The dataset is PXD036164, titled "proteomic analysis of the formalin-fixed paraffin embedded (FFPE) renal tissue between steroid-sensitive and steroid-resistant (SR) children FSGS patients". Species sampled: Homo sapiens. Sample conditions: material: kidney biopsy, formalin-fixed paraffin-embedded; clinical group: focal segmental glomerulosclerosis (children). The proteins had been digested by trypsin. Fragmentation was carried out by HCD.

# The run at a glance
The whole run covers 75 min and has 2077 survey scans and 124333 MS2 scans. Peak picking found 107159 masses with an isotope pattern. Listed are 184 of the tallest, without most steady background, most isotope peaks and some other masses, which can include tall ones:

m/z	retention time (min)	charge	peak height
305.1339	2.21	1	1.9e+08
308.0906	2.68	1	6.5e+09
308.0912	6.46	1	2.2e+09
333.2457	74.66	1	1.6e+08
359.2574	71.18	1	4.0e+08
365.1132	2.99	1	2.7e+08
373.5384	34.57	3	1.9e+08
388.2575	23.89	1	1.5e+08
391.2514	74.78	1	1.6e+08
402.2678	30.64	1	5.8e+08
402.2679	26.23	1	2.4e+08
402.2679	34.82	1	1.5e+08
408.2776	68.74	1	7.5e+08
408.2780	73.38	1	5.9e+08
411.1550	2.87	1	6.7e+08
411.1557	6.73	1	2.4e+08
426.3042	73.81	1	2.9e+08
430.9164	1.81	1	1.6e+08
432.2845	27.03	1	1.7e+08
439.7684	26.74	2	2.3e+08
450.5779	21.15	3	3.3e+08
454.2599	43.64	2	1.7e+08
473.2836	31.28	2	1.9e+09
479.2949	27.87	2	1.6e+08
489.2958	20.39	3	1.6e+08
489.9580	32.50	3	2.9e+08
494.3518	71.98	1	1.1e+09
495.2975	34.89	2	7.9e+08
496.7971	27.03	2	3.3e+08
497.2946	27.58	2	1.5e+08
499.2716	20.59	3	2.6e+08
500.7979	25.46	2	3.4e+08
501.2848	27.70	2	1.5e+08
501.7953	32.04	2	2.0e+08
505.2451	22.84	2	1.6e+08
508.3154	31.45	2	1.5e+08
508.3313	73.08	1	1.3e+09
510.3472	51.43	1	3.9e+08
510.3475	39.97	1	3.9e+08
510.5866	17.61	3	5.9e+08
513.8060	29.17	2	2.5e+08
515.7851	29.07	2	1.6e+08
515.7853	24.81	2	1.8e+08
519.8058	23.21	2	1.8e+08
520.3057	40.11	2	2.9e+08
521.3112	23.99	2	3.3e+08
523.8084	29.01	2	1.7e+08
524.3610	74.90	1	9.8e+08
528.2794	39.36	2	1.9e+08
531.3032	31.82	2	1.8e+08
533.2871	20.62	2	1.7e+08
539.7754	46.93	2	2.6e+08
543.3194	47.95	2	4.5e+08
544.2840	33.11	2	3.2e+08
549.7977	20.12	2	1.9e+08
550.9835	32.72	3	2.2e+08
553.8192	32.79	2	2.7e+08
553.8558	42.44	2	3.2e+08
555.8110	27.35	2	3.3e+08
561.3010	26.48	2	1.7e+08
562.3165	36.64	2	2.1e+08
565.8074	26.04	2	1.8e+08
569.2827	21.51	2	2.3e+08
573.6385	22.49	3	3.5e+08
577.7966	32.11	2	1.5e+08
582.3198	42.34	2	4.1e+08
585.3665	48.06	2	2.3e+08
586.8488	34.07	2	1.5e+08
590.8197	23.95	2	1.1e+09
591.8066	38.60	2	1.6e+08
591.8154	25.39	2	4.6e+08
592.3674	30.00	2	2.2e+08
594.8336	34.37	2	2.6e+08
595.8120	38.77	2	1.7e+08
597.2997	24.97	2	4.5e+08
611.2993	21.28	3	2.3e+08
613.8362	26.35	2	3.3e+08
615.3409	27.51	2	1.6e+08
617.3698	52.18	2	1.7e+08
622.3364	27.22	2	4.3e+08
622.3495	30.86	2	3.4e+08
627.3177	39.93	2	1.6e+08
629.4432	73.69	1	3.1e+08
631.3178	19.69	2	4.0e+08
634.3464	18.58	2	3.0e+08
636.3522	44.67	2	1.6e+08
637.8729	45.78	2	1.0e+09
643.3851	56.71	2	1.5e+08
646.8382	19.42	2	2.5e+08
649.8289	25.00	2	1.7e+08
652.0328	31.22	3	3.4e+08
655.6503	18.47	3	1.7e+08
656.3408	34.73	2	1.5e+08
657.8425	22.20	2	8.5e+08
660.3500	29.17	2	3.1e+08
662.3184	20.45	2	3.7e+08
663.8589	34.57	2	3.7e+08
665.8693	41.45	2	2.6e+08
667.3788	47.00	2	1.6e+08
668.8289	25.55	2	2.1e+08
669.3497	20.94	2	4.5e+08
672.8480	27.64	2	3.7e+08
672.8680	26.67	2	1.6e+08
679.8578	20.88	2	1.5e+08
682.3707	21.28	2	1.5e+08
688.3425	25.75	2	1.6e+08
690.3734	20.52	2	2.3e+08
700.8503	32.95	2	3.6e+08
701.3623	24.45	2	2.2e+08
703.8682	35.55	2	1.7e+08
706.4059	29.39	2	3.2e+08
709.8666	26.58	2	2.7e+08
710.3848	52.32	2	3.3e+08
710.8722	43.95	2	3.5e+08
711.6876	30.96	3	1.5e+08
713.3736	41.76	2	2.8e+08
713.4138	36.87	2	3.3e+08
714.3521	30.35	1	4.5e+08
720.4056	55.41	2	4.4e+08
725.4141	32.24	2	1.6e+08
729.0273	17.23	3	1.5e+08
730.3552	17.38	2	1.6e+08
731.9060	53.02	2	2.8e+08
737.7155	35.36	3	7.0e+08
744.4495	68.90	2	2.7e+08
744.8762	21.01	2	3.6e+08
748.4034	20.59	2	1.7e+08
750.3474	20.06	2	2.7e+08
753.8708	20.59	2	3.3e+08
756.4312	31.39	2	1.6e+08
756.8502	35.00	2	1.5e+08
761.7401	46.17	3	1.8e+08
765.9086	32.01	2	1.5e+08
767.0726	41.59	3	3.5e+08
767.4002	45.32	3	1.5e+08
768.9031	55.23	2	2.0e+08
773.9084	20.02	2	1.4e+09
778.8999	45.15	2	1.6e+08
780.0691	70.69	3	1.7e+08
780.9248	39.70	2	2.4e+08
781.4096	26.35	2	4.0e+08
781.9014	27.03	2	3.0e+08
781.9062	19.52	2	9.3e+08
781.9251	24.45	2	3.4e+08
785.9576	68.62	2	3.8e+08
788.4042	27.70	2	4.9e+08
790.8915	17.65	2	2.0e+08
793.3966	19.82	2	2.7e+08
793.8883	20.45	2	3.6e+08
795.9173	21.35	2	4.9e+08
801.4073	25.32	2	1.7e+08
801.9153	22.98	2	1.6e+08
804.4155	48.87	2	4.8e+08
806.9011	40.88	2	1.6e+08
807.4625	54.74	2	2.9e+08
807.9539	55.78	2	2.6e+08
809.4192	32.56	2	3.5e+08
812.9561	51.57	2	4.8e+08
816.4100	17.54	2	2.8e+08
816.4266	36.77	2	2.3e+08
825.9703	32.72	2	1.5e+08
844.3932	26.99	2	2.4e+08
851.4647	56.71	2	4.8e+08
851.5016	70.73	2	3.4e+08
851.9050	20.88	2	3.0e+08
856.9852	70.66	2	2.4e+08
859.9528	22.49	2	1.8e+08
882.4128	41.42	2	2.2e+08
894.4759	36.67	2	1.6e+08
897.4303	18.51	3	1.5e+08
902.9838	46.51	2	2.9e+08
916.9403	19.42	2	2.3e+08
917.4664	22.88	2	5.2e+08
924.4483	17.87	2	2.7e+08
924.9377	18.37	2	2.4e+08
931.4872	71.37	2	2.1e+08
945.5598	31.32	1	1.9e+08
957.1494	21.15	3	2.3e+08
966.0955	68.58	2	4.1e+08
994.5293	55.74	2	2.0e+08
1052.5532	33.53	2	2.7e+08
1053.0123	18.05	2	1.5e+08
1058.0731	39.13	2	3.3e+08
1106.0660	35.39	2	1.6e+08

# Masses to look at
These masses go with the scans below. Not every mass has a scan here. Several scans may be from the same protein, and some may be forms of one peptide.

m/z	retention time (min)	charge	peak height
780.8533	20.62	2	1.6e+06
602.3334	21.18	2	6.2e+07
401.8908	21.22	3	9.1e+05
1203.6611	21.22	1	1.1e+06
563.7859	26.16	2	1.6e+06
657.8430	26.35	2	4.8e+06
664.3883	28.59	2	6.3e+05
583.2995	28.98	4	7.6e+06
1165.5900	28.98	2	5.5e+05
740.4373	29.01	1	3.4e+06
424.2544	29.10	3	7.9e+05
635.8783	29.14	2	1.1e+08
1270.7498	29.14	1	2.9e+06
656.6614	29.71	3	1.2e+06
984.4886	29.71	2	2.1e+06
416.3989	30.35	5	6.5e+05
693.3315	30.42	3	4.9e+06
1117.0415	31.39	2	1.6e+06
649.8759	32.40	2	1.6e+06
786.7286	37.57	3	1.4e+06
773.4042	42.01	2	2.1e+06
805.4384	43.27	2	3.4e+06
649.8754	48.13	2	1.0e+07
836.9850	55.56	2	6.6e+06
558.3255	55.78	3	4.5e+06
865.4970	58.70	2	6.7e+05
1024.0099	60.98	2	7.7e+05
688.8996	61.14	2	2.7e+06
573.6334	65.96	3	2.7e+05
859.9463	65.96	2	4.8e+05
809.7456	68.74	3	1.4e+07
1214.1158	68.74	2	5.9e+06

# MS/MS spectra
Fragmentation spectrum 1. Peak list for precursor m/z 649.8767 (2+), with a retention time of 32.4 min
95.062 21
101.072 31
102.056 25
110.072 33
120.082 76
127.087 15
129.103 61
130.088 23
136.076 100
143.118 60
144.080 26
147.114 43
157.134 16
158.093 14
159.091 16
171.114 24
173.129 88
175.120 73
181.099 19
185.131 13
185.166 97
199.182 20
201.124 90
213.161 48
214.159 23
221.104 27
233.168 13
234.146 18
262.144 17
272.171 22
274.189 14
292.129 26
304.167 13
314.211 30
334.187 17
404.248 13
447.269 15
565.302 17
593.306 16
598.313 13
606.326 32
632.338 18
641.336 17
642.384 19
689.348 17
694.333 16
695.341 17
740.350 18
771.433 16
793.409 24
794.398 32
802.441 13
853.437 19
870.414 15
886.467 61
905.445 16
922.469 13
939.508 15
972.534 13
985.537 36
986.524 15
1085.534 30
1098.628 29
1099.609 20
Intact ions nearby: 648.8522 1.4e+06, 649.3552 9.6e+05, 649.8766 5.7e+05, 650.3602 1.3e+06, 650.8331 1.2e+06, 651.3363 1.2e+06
Potential peptides:
1. TVLVS(+27.99)EGIVTPR (prob. 0.85)
2. something unlisted (prob. 0.15)
From: Low-density lipoprotein receptor-related protein 2 (LRP2, P98164)
Peak assignments:
- immonium E, 102.06
- y1-NH3, 158.09
- a2, 173.13
- y1, 175.12
- b2, 201.12
- y2, 272.17
- b3, 314.21
- y6, 642.38
- y7, 771.43
- y8, 886.47
- y9, 985.54
- y10, 1098.63

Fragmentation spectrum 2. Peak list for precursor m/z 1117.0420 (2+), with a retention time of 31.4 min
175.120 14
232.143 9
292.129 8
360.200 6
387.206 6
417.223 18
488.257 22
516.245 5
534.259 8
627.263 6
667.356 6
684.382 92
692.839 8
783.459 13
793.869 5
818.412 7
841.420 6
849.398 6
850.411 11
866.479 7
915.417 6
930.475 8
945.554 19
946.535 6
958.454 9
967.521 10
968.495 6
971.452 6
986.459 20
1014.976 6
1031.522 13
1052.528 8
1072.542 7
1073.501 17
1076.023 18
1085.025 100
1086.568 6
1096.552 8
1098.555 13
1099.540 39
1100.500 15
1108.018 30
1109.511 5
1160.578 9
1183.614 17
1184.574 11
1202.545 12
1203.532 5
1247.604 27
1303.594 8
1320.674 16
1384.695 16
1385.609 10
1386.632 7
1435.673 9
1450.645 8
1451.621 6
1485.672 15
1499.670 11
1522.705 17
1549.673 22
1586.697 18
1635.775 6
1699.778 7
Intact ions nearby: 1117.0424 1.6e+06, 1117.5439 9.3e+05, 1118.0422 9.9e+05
Potential peptides:
1. GFSLELSDHSETM(+15.99)VPVAGQGR (prob. 0.99)
From: Low-density lipoprotein receptor-related protein 2 (LRP2, P98164)
Peak assignments:
- y1, 175.12
- y2, 232.14
- b3, 292.13
- y3, 360.20
- b4-H2O, 387.21
- y4, 417.22
- y5, 488.26
- b5-H2O, 516.25
- b5, 534.26
- y7-NH3, 667.36
- y7, 684.38
- y13²⁺, 692.84
- y8, 783.46
- y15²⁺, 793.87
- y16-CH4SO²⁺, 818.41
- b8, 849.40
- y16²⁺, 850.41
- y9, 930.48
- y18²⁺, 971.45
- b9, 986.46
- y19²⁺, 1014.98
- y10, 1031.52
- b10, 1073.50
- precursor-H2O²⁺, 1108.02
- y11, 1160.58
- y12-CH4SO, 1183.61
- b11, 1202.55
- y12, 1247.60
- b12, 1303.59
- y13-CH4SO, 1320.67
- y14, 1499.67
- b14, 1549.67
- y15, 1586.70
- y16, 1699.78

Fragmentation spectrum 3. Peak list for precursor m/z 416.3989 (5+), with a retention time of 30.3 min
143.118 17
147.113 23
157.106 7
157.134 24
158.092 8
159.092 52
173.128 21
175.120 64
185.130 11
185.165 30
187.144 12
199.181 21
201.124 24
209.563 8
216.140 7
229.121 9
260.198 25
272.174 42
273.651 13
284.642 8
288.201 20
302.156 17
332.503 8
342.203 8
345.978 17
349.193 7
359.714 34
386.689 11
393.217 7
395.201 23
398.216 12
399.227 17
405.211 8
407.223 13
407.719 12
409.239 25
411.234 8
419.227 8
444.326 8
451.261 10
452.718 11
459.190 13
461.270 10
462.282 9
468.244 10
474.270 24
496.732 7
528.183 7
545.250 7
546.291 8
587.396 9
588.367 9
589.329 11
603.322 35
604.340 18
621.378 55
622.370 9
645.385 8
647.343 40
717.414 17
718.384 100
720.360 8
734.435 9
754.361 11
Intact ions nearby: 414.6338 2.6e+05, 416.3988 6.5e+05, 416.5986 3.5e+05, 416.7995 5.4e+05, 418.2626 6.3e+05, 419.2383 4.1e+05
Potential peptides:
1. M(+15.99)NEHLLFWSDWGHHPR (prob. 0.99)
From: Low-density lipoprotein receptor-related protein 2 (LRP2, P98164)
Peak assignments:
- y1-NH3, 158.09
- immonium W, 159.09
- y1, 175.12
- y2, 272.17
- y4²⁺, 273.65
- y5²⁺, 302.16
- y6-NH3²⁺, 386.69
- y6²⁺, 395.20
- y3, 409.24
- y7²⁺, 452.72
- b4, 528.18
- y4, 546.29
- y5, 603.32
- b6, 754.36

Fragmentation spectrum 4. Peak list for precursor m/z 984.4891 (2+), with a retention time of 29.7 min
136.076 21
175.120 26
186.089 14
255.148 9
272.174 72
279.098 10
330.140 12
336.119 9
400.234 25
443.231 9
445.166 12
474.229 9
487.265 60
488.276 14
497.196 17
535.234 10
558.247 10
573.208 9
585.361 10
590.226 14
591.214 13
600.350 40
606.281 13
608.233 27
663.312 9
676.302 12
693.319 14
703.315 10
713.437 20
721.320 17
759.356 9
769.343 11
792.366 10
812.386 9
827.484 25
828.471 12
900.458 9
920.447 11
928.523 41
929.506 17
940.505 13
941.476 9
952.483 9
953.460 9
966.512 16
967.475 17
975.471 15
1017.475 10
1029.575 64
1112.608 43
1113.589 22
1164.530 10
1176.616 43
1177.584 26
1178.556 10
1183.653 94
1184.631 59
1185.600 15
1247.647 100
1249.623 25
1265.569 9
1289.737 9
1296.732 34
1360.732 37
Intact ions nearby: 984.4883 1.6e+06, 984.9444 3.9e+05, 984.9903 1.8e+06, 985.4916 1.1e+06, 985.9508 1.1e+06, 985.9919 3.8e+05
Potential peptides:
1. YDGSGQIAM(+15.99)TTNLLSQPR (prob. 0.99)
From: Low-density lipoprotein receptor-related protein 2 (LRP2, P98164)
Peak assignments:
- immonium Y, 136.08
- y1, 175.12
- internal-GQ, 186.09
- y2-NH3, 255.15
- y2, 272.17
- b2, 279.10
- b3, 336.12
- y3, 400.23
- y4, 487.27
- b6-H2O, 590.23
- b6-NH3, 591.21
- y5, 600.35
- b6, 608.23
- a7, 693.32
- b7-H2O, 703.32
- y6, 713.44
- b7, 721.32
- b8, 792.37
- y7, 827.48
- y8, 928.52
- precursor-CH4SO²⁺, 952.48
- precursor-H2O²⁺, 975.47
- y9, 1029.58
- y10-CH4SO, 1112.61
- y10, 1176.62
- y11-CH4SO, 1183.65
- y11, 1247.65
- y12-CH4SO, 1296.73
- y12, 1360.73

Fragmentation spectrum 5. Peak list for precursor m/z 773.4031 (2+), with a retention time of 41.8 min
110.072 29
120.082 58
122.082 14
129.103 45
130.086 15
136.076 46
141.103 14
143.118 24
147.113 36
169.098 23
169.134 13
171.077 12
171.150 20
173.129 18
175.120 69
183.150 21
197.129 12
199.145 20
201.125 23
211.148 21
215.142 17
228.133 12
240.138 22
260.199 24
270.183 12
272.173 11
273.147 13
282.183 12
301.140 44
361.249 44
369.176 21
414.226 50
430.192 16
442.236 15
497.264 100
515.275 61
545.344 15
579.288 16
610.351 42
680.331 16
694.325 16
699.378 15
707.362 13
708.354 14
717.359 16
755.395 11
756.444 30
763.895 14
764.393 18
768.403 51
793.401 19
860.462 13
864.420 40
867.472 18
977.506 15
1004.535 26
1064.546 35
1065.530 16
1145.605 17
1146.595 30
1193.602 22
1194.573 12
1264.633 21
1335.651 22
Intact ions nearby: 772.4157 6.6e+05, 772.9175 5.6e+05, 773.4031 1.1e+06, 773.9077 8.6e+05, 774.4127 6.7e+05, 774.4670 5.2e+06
Potential peptides:
1. LPAAESLAVDW(+31.99)VSR (prob. 0.85)
2. something unlisted (prob. 0.15)
From: Low-density lipoprotein receptor-related protein 2 (LRP2, P98164)
Peak assignments:
- y1, 175.12
- a2, 183.15
- b2, 211.15
- internal-PAA, 240.14
- b3, 282.18
- y4, 579.29
- y5, 694.33
- y13-NH3²⁺, 708.35
- precursor-H2O²⁺, 764.39
- y6, 793.40
- y7, 864.42
- y8, 977.51
- y9, 1064.55
- y10, 1193.60
- y11, 1264.63
- y12, 1335.65

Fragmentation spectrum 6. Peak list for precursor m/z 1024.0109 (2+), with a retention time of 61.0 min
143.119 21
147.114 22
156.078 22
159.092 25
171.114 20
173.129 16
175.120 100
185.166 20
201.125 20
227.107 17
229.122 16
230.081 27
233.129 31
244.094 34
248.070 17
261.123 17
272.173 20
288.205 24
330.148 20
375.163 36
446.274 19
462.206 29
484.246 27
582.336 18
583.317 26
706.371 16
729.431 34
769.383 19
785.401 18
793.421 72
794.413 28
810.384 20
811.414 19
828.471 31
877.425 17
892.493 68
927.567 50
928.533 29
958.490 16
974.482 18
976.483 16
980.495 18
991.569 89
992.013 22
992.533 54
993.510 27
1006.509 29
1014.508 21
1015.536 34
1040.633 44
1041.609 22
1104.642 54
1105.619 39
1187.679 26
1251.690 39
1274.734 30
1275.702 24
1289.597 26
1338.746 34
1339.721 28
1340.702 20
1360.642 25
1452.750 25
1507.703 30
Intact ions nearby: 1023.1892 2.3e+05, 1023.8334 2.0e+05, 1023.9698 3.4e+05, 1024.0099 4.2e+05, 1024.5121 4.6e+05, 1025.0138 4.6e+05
Potential peptides:
1. SC(+57.02)SPYNSFIVVSM(+15.99)LSAIR (prob. 0.99)
From: Low-density lipoprotein receptor-related protein 2 (LRP2, P98164)
Peak assignments:
- y1, 175.12
- b2, 248.07
- y2, 288.21
- y4, 446.27
- y7-CH4SO, 729.43
- y7, 793.42
- y8, 892.49
- y9-CH4SO, 927.57
- y17²⁺, 980.50
- y9, 991.57
- y10, 1104.64
- y11, 1251.69
- y12, 1338.75

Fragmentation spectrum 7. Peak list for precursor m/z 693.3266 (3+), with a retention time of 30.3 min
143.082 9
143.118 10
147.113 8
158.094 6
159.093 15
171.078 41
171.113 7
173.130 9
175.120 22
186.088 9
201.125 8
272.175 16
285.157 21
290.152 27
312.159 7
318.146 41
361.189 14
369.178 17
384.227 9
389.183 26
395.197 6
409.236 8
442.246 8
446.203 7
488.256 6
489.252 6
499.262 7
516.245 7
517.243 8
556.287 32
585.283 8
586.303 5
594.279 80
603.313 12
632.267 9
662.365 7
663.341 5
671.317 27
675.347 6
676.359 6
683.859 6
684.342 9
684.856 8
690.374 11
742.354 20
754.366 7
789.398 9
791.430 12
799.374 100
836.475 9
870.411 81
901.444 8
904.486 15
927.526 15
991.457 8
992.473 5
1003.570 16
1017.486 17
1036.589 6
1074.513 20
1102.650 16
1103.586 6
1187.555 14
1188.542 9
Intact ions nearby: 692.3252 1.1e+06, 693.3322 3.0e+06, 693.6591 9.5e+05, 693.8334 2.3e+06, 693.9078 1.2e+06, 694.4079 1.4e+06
Same neutral mass as scan 3, in a different charge state and at about the same time. Recurring here: that scan's b6, y1, y2, y3, y5 and y6²⁺.
Potential peptides:
1. M(+15.99)NEHLLFWSDWGHHPR (prob. 0.90)
From: Low-density lipoprotein receptor-related protein 2 (LRP2, P98164)
Peak assignments:
- y1-NH3, 158.09
- immonium W, 159.09
- y1, 175.12
- y2, 272.18
- b6-NH3²⁺, 369.18
- y6²⁺, 395.20
- y3, 409.24
- y5, 603.31
- b6, 754.37
- y6, 789.40
- b7, 901.44
- y8, 991.46

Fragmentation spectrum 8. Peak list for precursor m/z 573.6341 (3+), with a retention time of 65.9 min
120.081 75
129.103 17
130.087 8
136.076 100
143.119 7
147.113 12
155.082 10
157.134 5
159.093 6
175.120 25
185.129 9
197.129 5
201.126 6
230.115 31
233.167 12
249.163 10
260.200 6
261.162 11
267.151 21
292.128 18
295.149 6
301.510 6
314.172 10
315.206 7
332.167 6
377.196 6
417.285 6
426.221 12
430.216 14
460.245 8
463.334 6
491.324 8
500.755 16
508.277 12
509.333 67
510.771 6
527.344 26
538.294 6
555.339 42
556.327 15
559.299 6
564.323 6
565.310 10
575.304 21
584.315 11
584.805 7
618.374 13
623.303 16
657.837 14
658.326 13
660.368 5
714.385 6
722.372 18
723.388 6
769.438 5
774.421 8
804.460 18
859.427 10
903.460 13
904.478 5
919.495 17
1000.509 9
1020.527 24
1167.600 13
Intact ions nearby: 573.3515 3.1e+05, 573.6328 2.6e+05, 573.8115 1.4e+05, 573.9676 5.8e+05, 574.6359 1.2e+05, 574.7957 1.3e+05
Potential peptides:
1. AGYLFFTDWFRPAK (prob. 0.99)
From: Low-density lipoprotein receptor-related protein 2 (LRP2, P98164)
Peak assignments:
- immonium F, 120.08
- y1-H2O, 129.10
- y1-NH3, 130.09
- immonium Y, 136.08
- y1, 147.11
- immonium W, 159.09
- y2-NH3, 201.13
- b3, 292.13
- y3, 315.21
- y7²⁺, 460.25
- y8²⁺, 510.77
- y9-H2O²⁺, 575.30
- y5, 618.37
- y10²⁺, 657.84
- y11²⁺, 714.39
- y6, 804.46
- y7, 919.50
- y8, 1020.53
- y9, 1167.60

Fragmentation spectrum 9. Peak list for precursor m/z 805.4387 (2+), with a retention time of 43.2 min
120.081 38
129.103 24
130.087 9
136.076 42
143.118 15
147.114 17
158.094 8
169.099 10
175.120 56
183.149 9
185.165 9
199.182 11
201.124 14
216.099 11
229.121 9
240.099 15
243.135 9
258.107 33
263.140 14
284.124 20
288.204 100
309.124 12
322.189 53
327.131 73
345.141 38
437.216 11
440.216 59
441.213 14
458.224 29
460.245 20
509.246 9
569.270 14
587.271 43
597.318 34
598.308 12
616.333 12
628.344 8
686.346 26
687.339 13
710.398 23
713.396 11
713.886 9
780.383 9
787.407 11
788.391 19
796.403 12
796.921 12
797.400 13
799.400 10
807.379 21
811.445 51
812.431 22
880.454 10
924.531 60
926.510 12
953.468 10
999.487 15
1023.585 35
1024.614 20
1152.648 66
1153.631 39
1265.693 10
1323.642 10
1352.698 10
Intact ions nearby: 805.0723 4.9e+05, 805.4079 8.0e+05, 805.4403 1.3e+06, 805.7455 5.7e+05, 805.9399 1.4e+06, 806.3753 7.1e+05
Potential peptides:
1. (+27.99)-TQSIEVLTLHGDIR (prob. 0.90)
From: Low-density lipoprotein receptor-related protein 2 (LRP2, P98164)
Peak assignments:
- y1-NH3, 158.09
- y1, 175.12
- internal-SI, 201.12
- internal-QS, 216.10
- internal-EV, 229.12
- b2-H2O, 240.10
- internal-IE, 243.14
- b2, 258.11
- y2, 288.20
- b3-H2O, 327.13
- b3, 345.14
- b4-H2O, 440.22
- b4, 458.22
- y4, 460.25
- b5, 587.27
- y5, 597.32
- b6, 686.35
- y6, 710.40
- precursor-NH3²⁺, 796.92
- y7, 811.45
- y8, 924.53
- y9, 1023.59
- y10, 1152.65

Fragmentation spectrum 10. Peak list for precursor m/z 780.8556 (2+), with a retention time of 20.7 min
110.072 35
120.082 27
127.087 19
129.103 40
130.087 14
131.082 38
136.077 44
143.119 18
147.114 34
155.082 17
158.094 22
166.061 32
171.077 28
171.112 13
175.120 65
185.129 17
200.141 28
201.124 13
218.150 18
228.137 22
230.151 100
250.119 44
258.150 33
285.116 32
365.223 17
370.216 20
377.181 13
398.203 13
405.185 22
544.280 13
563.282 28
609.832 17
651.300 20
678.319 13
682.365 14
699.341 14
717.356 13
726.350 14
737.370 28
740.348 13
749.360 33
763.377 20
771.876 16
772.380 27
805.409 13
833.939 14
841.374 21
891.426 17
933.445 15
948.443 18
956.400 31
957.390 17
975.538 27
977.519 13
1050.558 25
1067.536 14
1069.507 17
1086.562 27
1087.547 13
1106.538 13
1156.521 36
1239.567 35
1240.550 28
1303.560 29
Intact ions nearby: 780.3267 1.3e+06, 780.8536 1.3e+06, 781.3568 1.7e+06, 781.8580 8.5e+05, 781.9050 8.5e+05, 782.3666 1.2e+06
Potential peptides:
1. (+57.02)-TVM(+15.99)SLDYDSVSDR (prob. 0.65)
2. something unlisted (prob. 0.35)
From: Low-density lipoprotein receptor-related protein 2 (LRP2, P98164), if the peptide is right
Peak assignments:
- a1, 131.08
- immonium Y, 136.08
- y1-NH3, 158.09
- y1, 175.12
- a2, 230.15
- b2, 258.15
- y3, 377.18
- b3, 405.19
- y5, 563.28
- y6, 678.32
- y7, 841.37
- y8, 956.40
- y9, 1069.51
- y10, 1156.52
- y11-CH4SO, 1239.57
- y11, 1303.56

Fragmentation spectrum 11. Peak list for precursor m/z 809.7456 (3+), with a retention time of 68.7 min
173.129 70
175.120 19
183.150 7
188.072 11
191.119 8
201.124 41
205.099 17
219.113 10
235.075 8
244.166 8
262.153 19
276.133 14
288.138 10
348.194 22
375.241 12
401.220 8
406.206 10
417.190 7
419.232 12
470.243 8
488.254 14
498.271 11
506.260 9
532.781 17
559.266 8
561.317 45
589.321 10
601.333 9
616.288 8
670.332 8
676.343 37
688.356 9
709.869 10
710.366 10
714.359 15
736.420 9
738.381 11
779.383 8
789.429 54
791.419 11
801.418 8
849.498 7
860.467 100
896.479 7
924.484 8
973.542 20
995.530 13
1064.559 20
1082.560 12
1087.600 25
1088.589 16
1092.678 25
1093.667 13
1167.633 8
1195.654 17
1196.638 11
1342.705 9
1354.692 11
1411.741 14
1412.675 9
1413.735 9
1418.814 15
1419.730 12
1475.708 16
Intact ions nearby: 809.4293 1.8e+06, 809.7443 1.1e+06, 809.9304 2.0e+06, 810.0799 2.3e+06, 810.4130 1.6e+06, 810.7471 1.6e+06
Potential peptides:
1. TVFASISM(+15.99)VGPSM(+15.99)NLALDWISR (prob. 0.99)
From: Low-density lipoprotein receptor-related protein 2 (LRP2, P98164)
Peak assignments:
- a2, 173.13
- y1, 175.12
- internal-FA-CO, 191.12
- b2, 201.12
- internal-FA, 219.11
- internal-SM(+15.99), 235.08
- y2, 262.15
- b3, 348.19
- y3, 375.24
- b4-H2O, 401.22
- b4, 419.23
- b5-H2O, 488.25
- b5, 506.26
- y4, 561.32
- b6-H2O, 601.33
- y5, 676.34
- y12²⁺, 709.87
- y12²⁺ iso1, 710.37
- y13²⁺, 738.38
- y14-NH3²⁺, 779.38
- y6, 789.43
- y7, 860.47
- y8, 973.54
- y9, 1087.60
- y13-CH4SO, 1411.74

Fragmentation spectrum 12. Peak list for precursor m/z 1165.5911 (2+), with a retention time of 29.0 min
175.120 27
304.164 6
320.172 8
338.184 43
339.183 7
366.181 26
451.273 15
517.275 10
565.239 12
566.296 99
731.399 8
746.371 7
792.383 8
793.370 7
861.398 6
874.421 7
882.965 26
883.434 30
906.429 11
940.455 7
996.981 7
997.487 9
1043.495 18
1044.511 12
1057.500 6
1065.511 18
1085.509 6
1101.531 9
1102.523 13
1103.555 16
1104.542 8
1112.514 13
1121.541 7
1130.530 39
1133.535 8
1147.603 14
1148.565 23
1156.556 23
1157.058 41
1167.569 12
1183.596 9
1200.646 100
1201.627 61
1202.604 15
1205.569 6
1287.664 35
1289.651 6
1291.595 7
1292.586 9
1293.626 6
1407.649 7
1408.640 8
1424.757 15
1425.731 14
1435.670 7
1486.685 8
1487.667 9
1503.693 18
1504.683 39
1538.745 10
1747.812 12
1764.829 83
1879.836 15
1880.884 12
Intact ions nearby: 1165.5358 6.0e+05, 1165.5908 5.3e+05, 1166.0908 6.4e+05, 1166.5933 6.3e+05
Potential peptides:
1. SLHLDPENHSPPFQTINVER (prob. 0.99)
From: Low-density lipoprotein receptor-related protein 2 (LRP2, P98164)
Peak assignments:
- y1, 175.12
- y2, 304.16
- b3-H2O, 320.17
- b3, 338.18
- internal-HLD, 366.18
- b4, 451.27
- y4, 517.28
- internal-PENHS, 565.24
- b5, 566.30
- y6, 731.40
- b7, 792.38
- y15-NH3²⁺, 874.42
- b8, 906.43
- y16²⁺, 940.46
- y17²⁺, 996.98
- y17²⁺ iso1, 997.49
- b9, 1043.50
- y18²⁺, 1065.51
- b10-H2O, 1112.51
- b10, 1130.53
- precursor-H2O²⁺, 1156.56
- precursor-NH3²⁺, 1157.06
- y10-NH3, 1183.60
- y10, 1200.65
- y11, 1287.66
- y13, 1538.75
- y15-NH3, 1747.81

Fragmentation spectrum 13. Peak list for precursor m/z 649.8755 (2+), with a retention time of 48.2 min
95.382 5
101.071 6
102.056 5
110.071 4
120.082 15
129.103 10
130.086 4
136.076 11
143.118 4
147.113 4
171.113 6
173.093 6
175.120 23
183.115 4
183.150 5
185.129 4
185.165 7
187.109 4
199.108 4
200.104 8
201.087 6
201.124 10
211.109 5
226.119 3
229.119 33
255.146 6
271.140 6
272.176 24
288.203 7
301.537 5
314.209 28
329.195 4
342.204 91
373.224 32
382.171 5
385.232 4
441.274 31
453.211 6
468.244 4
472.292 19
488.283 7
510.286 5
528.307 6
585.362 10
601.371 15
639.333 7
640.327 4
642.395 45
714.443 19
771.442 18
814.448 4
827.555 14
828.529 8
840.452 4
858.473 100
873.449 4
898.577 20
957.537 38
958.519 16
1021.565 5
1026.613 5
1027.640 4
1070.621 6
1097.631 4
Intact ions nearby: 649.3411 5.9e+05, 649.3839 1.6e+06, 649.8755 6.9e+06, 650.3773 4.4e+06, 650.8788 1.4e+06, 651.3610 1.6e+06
Same precursor as scan 1, but 16 min later. A modification may sit on another residue here, which would move the fragments between the two sites. Shared peaks include that scan's y1, y2, y6 and y7.
Potential peptides:
1. (+27.99)-TVLVSEGIVTPR (prob. 0.90)
From: Low-density lipoprotein receptor-related protein 2 (LRP2, P98164)
Peak assignments:
- a1, 102.06
- internal-GI-CO, 143.12
- internal-GI, 171.11
- y1, 175.12
- internal-VS, 187.11
- internal-TP, 199.11
- a2, 201.12
- b2-H2O, 211.11
- b2, 229.12
- y2-NH3, 255.15
- y2, 272.18
- a3, 314.21
- b3, 342.20
- y3, 373.22
- b4, 441.27
- y4, 472.29
- b5-H2O, 510.29
- b5, 528.31
- b6-H2O, 639.33
- y6, 642.40
- y7, 771.44
- y8-H2O, 840.45
- y8, 858.47
- y9, 957.54
- y10, 1070.62

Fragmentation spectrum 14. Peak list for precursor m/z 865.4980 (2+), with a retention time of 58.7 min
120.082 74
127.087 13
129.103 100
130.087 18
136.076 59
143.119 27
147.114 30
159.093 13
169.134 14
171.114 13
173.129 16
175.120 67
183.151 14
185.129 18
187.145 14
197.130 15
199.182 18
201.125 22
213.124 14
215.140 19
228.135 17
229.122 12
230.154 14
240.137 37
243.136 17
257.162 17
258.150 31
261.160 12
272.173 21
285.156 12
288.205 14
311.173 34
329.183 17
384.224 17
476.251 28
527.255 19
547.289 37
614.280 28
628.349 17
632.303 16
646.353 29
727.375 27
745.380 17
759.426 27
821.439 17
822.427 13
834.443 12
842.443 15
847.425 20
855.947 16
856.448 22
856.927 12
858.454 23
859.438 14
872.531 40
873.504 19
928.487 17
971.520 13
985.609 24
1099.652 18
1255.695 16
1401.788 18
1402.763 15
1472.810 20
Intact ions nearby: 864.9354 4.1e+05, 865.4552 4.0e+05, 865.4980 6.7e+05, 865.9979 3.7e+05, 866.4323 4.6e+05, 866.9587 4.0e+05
Potential peptides:
1. (+57.02)-VTASESLLLLVASQNK (prob. 0.75)
2. something unlisted (prob. 0.25)
From: Low-density lipoprotein receptor-related protein 2 (LRP2, P98164), if the peptide is right
Peak assignments:
- a1, 129.10
- y1-NH3, 130.09
- internal-VA-CO, 143.12
- y1, 147.11
- internal-VA, 171.11
- internal-SL-CO, 173.13
- internal-SL, 201.13
- a2, 230.15
- b2-H2O, 240.14
- b2, 258.15
- y2, 261.16
- b3-H2O, 311.17
- b3, 329.18
- y4, 476.25
- b5-H2O, 527.26
- y5, 547.29
- b6-H2O, 614.28
- y6-H2O, 628.35
- b6, 632.30
- y6, 646.35
- b7-H2O, 727.38
- b7, 745.38
- y7, 759.43
- b8, 858.45
- y8, 872.53
- y9, 985.61
- y13, 1401.79
- y14, 1472.81

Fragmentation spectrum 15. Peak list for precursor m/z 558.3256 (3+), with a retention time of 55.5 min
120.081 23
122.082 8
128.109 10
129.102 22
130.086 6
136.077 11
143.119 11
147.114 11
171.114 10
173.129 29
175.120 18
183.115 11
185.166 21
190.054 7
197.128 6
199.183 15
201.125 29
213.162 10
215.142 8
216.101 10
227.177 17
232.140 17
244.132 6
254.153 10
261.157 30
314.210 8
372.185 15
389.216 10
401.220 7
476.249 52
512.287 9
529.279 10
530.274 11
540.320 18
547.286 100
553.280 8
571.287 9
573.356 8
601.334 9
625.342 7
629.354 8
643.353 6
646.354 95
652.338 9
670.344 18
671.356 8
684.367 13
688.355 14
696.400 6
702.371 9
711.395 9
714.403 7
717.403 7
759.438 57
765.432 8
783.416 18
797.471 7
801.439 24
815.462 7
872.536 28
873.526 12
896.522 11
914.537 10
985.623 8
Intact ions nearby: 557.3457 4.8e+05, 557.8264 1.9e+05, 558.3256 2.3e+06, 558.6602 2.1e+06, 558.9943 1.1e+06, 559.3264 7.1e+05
Potential peptides:
1. VTASESLLLLVASQNK (prob. 0.99)
From: Low-density lipoprotein receptor-related protein 2 (LRP2, P98164)
Peak assignments:
- y1-H2O, 129.10
- y1-NH3, 130.09
- internal-VA-CO, 143.12
- y1, 147.11
- internal-VA, 171.11
- a2, 173.13
- b2-H2O, 183.12
- internal-LV-CO, 185.17
- internal-LL-CO, 199.18
- b2, 201.13
- internal-LV, 213.16
- internal-SQ, 216.10
- internal-LL, 227.18
- y2-NH3, 244.13
- b3-H2O, 254.15
- y2, 261.16
- internal-SLL, 314.21
- y3-NH3, 372.19
- y3, 389.22
- y4, 476.25
- y5-H2O, 529.28
- y5, 547.29
- y6, 646.35
- b7-H2O, 670.34
- b7, 688.36
- y7, 759.44
- b8, 801.44
- b9-H2O, 896.52

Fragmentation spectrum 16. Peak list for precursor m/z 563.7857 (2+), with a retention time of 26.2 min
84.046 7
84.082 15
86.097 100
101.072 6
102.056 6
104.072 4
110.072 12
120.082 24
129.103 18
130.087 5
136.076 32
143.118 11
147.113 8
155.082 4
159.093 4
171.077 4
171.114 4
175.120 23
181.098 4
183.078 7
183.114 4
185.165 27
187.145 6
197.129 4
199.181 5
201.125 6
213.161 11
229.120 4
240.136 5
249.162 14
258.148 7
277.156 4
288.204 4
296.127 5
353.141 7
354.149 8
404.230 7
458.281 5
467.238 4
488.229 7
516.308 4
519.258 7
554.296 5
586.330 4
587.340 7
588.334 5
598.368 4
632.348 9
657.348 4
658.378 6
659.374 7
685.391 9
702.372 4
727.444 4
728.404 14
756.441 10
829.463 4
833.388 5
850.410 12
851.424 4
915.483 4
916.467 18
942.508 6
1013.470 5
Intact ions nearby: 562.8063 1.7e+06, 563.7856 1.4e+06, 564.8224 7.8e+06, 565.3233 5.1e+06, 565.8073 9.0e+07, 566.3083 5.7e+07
Potential peptides:
1. LYW(+31.99)IDTQR (prob. 0.75)
2. something unlisted (prob. 0.25)
From: Low-density lipoprotein receptor-related protein 2 (LRP2, P98164), if the peptide is right
Peak assignments:
- immonium Q-NH3, 84.05
- immonium L/I, 86.10
- immonium Q, 101.07
- immonium Y, 136.08
- immonium W, 159.09
- y1, 175.12
- a2, 249.16
- b2, 277.16
- y3, 404.23
- a3, 467.24
- y4, 519.26
- y5, 632.35
- y6-NH3, 833.39
- y6, 850.41
- y7, 1013.47

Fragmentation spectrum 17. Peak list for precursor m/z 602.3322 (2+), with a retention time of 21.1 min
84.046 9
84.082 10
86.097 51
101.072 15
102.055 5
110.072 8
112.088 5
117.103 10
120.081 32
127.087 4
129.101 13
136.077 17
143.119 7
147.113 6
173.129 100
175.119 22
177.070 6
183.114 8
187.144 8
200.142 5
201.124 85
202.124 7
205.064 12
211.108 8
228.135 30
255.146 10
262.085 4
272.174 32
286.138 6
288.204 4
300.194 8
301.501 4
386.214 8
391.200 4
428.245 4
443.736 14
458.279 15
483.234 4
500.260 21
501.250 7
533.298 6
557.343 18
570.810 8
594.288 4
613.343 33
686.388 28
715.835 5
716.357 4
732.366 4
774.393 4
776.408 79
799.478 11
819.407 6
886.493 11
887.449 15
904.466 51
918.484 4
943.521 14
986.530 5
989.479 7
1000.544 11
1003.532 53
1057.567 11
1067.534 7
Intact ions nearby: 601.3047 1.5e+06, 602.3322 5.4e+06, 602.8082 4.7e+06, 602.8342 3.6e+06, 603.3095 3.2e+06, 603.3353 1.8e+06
Potential peptides:
1. TVVQYLNNPR (prob. 0.99)
From: Low-density lipoprotein receptor-related protein 2 (LRP2, P98164)
Peak assignments:
- immonium Q-NH3, 84.05
- immonium L/I, 86.10
- immonium Q, 101.07
- immonium R-NH3, 112.09
- immonium Y, 136.08
- a2, 173.13
- y1, 175.12
- b2-H2O, 183.11
- internal-VQ-CO, 200.14
- b2, 201.12
- internal-VQ, 228.14
- y2-NH3, 255.15
- y2, 272.17
- b3, 300.19
- y3, 386.21
- internal-VQY, 391.20
- y4-NH3, 483.23
- y4, 500.26
- y5, 613.34
- b6-H2O, 686.39
- y6, 776.41
- y7-NH3, 887.45
- y7, 904.47
- y8, 1003.53
Another precursor seems to contribute: M(+15.99)GGGSIEVSVPR, charge 2, m/z 602.81; its peaks: b2 205.06, b3 262.09, y5 557.34, y9 943.52, y10 1000.54, y11 1057.57

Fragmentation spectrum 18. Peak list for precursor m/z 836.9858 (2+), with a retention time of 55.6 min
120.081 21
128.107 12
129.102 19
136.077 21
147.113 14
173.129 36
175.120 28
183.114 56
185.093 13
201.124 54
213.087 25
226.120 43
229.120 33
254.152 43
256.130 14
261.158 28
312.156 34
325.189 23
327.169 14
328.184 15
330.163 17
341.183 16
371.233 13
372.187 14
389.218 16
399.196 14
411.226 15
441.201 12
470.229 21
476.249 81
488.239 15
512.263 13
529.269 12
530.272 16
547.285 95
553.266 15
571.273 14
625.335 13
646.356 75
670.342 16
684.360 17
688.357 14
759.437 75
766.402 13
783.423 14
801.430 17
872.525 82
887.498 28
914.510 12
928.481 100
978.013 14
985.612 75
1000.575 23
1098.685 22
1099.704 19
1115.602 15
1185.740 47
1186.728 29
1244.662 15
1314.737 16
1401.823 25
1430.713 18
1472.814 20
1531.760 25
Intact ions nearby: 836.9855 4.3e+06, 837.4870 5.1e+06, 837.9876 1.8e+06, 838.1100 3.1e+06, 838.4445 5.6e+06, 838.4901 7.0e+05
The same neutral mass as scan 15, at another charge and at about the same time. Recurring here: scan 15's b8, y1, y2, y3, y4, y5, y6 and y7.
Potential peptides:
1. VTASESLLLLVASQNK (prob. 0.99)
From: Low-density lipoprotein receptor-related protein 2 (LRP2, P98164)
Peak assignments:
- y1-H2O, 129.10
- y1, 147.11
- a2, 173.13
- b2-H2O, 183.11
- b2, 201.12
- b3-H2O, 254.15
- y2, 261.16
- b4-H2O, 341.18
- internal-LVAS, 371.23
- y3-NH3, 372.19
- y3, 389.22
- b5-H2O, 470.23
- y4, 476.25
- b5, 488.24
- y5-H2O, 529.27
- y5, 547.29
- y6, 646.36
- b7-H2O, 670.34
- b7, 688.36
- y7, 759.44
- b8-H2O, 783.42
- b8, 801.43
- y8, 872.53
- b9, 914.51
- y9, 985.61
- y10, 1098.69
- y11, 1185.74
- y13, 1401.82
- y14, 1472.81

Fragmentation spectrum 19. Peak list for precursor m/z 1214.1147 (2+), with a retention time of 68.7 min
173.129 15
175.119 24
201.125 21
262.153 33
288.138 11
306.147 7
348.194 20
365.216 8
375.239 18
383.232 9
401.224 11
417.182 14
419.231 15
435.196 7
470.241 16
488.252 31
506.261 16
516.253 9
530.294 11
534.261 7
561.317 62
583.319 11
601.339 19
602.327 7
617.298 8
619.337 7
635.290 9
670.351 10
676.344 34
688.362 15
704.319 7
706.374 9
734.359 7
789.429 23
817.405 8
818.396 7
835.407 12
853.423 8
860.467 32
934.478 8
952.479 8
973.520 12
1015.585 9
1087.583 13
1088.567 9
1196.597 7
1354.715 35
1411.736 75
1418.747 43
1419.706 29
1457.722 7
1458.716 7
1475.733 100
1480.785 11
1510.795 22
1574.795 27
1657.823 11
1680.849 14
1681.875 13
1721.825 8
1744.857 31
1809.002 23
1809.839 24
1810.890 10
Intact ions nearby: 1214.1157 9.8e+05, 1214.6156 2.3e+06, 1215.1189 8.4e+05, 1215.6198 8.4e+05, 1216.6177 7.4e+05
The same neutral mass as scan 11, at another charge and at about the same time. Recurring here: that scan's y1, y2, y3, y4, y5, y6, y7 and y9.
Potential peptides:
1. TVFASISM(+15.99)VGPSM(+15.99)NLALDWISR (prob. 0.99)
From: Low-density lipoprotein receptor-related protein 2 (LRP2, P98164)
Peak assignments:
- a2, 173.13
- y1, 175.12
- b2, 201.13
- y2, 262.15
- internal-FAS-H2O, 288.14
- internal-FAS, 306.15
- b3, 348.19
- y3, 375.24
- b4-H2O, 401.22
- b4, 419.23
- internal-SISM(+15.99), 435.20
- b5-H2O, 488.25
- b5, 506.26
- y4, 561.32
- b6-H2O, 601.34
- b6, 619.34
- y5, 676.34
- b7-H2O, 688.36
- b7, 706.37
- y6, 789.43
- b8-H2O, 835.41
- b8, 853.42
- y7, 860.47
- b9-H2O, 934.48
- b9, 952.48
- y9, 1087.58
- y12-CH4SO, 1354.72
- y13-CH4SO, 1411.74
- y13-H2O, 1457.72
- y13-NH3, 1458.72
- y13, 1475.73
- y14, 1574.80
- y15, 1721.83

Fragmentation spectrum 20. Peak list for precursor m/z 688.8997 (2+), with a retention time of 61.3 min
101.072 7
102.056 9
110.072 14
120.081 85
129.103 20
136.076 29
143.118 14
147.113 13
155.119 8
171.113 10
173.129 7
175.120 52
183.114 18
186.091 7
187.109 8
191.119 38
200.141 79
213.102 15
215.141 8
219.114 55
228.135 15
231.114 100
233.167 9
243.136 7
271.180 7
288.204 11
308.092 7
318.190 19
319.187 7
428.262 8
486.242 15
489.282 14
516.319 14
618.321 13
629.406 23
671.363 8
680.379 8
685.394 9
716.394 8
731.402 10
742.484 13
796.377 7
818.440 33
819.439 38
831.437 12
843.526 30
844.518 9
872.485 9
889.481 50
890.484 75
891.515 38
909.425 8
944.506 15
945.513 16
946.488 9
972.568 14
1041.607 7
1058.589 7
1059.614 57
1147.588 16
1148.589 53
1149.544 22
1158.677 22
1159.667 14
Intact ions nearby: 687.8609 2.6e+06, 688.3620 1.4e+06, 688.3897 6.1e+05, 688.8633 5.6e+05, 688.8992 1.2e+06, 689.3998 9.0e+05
Potential peptides:
1. AFVSETLIEVLR (prob. 0.99)
From: Low-density lipoprotein receptor-related protein 2 (LRP2, P98164)
Peak assignments:
- immonium E, 102.06
- immonium F, 120.08
- y1, 175.12
- a2, 191.12
- b2, 219.11
- y2-NH3, 271.18
- y2, 288.20
- y4, 516.32
- y5, 629.41
- precursor-NH3²⁺, 680.38
- y6, 742.48
- y7, 843.53
- y8, 972.57
- y9-H2O, 1041.61
- y9, 1059.61
- y10, 1158.68

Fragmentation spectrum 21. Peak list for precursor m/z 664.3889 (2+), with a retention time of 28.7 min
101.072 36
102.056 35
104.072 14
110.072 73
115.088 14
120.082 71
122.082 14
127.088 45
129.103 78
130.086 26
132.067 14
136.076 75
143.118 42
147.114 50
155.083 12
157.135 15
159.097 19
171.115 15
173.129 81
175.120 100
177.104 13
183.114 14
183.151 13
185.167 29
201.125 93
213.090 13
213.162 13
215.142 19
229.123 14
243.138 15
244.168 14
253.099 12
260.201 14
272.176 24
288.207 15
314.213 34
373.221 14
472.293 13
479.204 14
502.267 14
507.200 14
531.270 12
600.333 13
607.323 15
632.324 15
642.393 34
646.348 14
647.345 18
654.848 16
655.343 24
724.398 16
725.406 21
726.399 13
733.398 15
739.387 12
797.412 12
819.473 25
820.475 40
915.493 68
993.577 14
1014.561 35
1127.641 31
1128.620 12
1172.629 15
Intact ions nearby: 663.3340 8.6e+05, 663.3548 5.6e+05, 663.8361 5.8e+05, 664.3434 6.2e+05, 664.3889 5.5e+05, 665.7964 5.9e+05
Relative to scan 1, this peptide measures about 29.02 Da heavier. The peaks in common include that scan's b2, b3, y1, y2 and y6. Shifted by that mass: that scan's y8 to 915.49, y9 to 1014.56, y10 to 1127.64.
Potential peptides:
1. TVLVSE(+57.02)GIVTPR (prob. 0.75)
2. something unlisted (prob. 0.25)
From: Low-density lipoprotein receptor-related protein 2 (LRP2, P98164), if the peptide is right
Peak assignments:
- a2, 173.13
- y1, 175.12
- b2-H2O, 183.11
- b2, 201.13
- y2, 272.18
- b3, 314.21
- y3, 373.22
- y4, 472.29
- y6, 642.39
- y8, 915.49
- y9, 1014.56
- y10, 1127.64

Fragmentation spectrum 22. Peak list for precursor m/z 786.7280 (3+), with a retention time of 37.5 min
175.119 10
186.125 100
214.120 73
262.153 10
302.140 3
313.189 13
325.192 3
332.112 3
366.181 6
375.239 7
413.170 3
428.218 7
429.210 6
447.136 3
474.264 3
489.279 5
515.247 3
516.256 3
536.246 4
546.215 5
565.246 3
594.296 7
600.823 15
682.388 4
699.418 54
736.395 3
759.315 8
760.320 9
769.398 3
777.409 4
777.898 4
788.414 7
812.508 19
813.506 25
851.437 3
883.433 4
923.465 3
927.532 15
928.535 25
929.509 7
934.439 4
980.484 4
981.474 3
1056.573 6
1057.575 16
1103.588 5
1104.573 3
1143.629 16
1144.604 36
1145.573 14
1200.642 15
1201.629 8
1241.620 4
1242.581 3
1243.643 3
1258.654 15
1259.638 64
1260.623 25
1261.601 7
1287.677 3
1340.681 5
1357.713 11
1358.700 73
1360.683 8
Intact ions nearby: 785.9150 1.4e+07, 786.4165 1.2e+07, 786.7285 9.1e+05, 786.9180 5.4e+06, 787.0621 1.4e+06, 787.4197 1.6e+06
Potential peptides:
1. (+27.99)-SLHLDPENHSPPFQTINVER (prob. 0.20)
2. S(+27.99)LHLDPENHSPPFQTINVER (prob. 0.10)
3. something unlisted (prob. 0.70)
Same sequence; the site is what is uncertain.
From: Low-density lipoprotein receptor-related protein 2 (LRP2, P98164), if the peptide is right
Peak assignments, assuming the first:
- y1, 175.12
- b3, 366.18
- b9²⁺, 536.25
- b5, 594.30
- y10²⁺, 600.82
- b8, 934.44
- y9, 1103.59
- y10, 1200.64
- y11, 1287.68

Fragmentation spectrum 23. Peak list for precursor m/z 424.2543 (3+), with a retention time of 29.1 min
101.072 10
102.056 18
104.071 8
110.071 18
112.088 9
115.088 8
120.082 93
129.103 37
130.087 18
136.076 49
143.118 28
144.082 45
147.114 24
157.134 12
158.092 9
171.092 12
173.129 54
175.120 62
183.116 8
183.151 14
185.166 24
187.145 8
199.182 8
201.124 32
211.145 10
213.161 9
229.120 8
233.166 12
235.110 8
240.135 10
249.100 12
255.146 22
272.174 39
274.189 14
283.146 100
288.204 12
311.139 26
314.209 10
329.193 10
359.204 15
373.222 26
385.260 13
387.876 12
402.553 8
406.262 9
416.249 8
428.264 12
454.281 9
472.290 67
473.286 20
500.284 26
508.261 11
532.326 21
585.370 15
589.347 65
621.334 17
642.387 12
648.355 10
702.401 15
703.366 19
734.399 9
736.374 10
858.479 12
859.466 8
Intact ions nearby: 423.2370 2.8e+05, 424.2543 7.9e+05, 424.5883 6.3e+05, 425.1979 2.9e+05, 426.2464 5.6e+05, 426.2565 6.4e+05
Relative to scan 13, the neutral mass is about 28.00 Da lighter. The peaks in common include scan 13's y1, y2, y3, y4, y6 and y8. Moved by the same mass: scan 13's b2 to 201.12, b3 to 314.21.
Potential peptides:
1. TVLVSEGIVTPR (prob. 0.99)
From: Low-density lipoprotein receptor-related protein 2 (LRP2, P98164)
Peak assignments:
- immonium E, 102.06
- immonium R-NH3, 112.09
- y1-NH3, 158.09
- a2, 173.13
- y1, 175.12
- b2-H2O, 183.12
- b2, 201.12
- y2-NH3, 255.15
- y2, 272.17
- b3, 314.21
- y3, 373.22
- y4-H2O, 454.28
- y4, 472.29
- y5, 585.37
- y6, 642.39
- y8, 858.48

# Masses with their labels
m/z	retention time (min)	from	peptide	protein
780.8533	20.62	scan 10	(+57.02)-TVM(+15.99)SLDYDSVSDR (uncertain)	LRP2, if the peptide is right
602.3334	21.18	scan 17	TVVQYLNNPR	LRP2
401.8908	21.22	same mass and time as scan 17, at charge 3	TVVQYLNNPR	LRP2
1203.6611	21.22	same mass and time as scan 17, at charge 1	TVVQYLNNPR	LRP2
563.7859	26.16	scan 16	LYW(+31.99)IDTQR (uncertain)	LRP2, if the peptide is right
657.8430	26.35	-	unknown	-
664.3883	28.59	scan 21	TVLVSE(+57.02)GIVTPR (uncertain)	LRP2, if the peptide is right
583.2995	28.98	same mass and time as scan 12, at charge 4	SLHLDPENHSPPFQTINVER	LRP2
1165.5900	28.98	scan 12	SLHLDPENHSPPFQTINVER	LRP2
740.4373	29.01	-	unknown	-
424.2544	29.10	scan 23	TVLVSEGIVTPR	LRP2
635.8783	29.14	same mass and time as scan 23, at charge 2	TVLVSEGIVTPR	LRP2
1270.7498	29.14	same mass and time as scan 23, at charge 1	TVLVSEGIVTPR	LRP2
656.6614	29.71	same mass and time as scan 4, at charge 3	YDGSGQIAM(+15.99)TTNLLSQPR	LRP2
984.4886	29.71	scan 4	YDGSGQIAM(+15.99)TTNLLSQPR	LRP2
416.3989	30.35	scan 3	M(+15.99)NEHLLFWSDWGHHPR	LRP2
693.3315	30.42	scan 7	M(+15.99)NEHLLFWSDWGHHPR	LRP2
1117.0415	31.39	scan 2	GFSLELSDHSETM(+15.99)VPVAGQGR	LRP2
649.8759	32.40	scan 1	TVLVS(+27.99)EGIVTPR	LRP2
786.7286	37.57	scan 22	(+27.99)-SLHLDPENHSPPFQTINVER (only a guess)	LRP2, if the peptide is right
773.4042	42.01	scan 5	LPAAESLAVDW(+31.99)VSR	LRP2
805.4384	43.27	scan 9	(+27.99)-TQSIEVLTLHGDIR	LRP2
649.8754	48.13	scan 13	(+27.99)-TVLVSEGIVTPR	LRP2
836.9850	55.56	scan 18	VTASESLLLLVASQNK	LRP2
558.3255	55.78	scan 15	VTASESLLLLVASQNK	LRP2
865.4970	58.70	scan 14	(+57.02)-VTASESLLLLVASQNK (uncertain)	LRP2, if the peptide is right
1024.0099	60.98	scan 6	SC(+57.02)SPYNSFIVVSM(+15.99)LSAIR	LRP2
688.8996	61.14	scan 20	AFVSETLIEVLR	LRP2
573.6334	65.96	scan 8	AGYLFFTDWFRPAK	LRP2
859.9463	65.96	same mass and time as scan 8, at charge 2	AGYLFFTDWFRPAK	LRP2
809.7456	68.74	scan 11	TVFASISM(+15.99)VGPSM(+15.99)NLALDWISR	LRP2
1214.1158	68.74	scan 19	TVFASISM(+15.99)VGPSM(+15.99)NLALDWISR	LRP2

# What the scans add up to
- Scans 1, 2, 3, 4, 5, 6, 7, 8, 9, 11, 12, 13, 15, 17, 18, 19, 20 and 23: 13 peptides of Low-density lipoprotein receptor-related protein 2 (LRP2, P98164). These scans cover residues 820-829, 837-850, 1430-1445, 1563-1578, 1812-1833, 1842-1855, 2057-2095, 2164-2175, 2226-2237, 2400-2419, 2621-2638 and 3269-3282 of its 4655 residues. Scans 10, 14, 16, 21 and 22 may belong here too.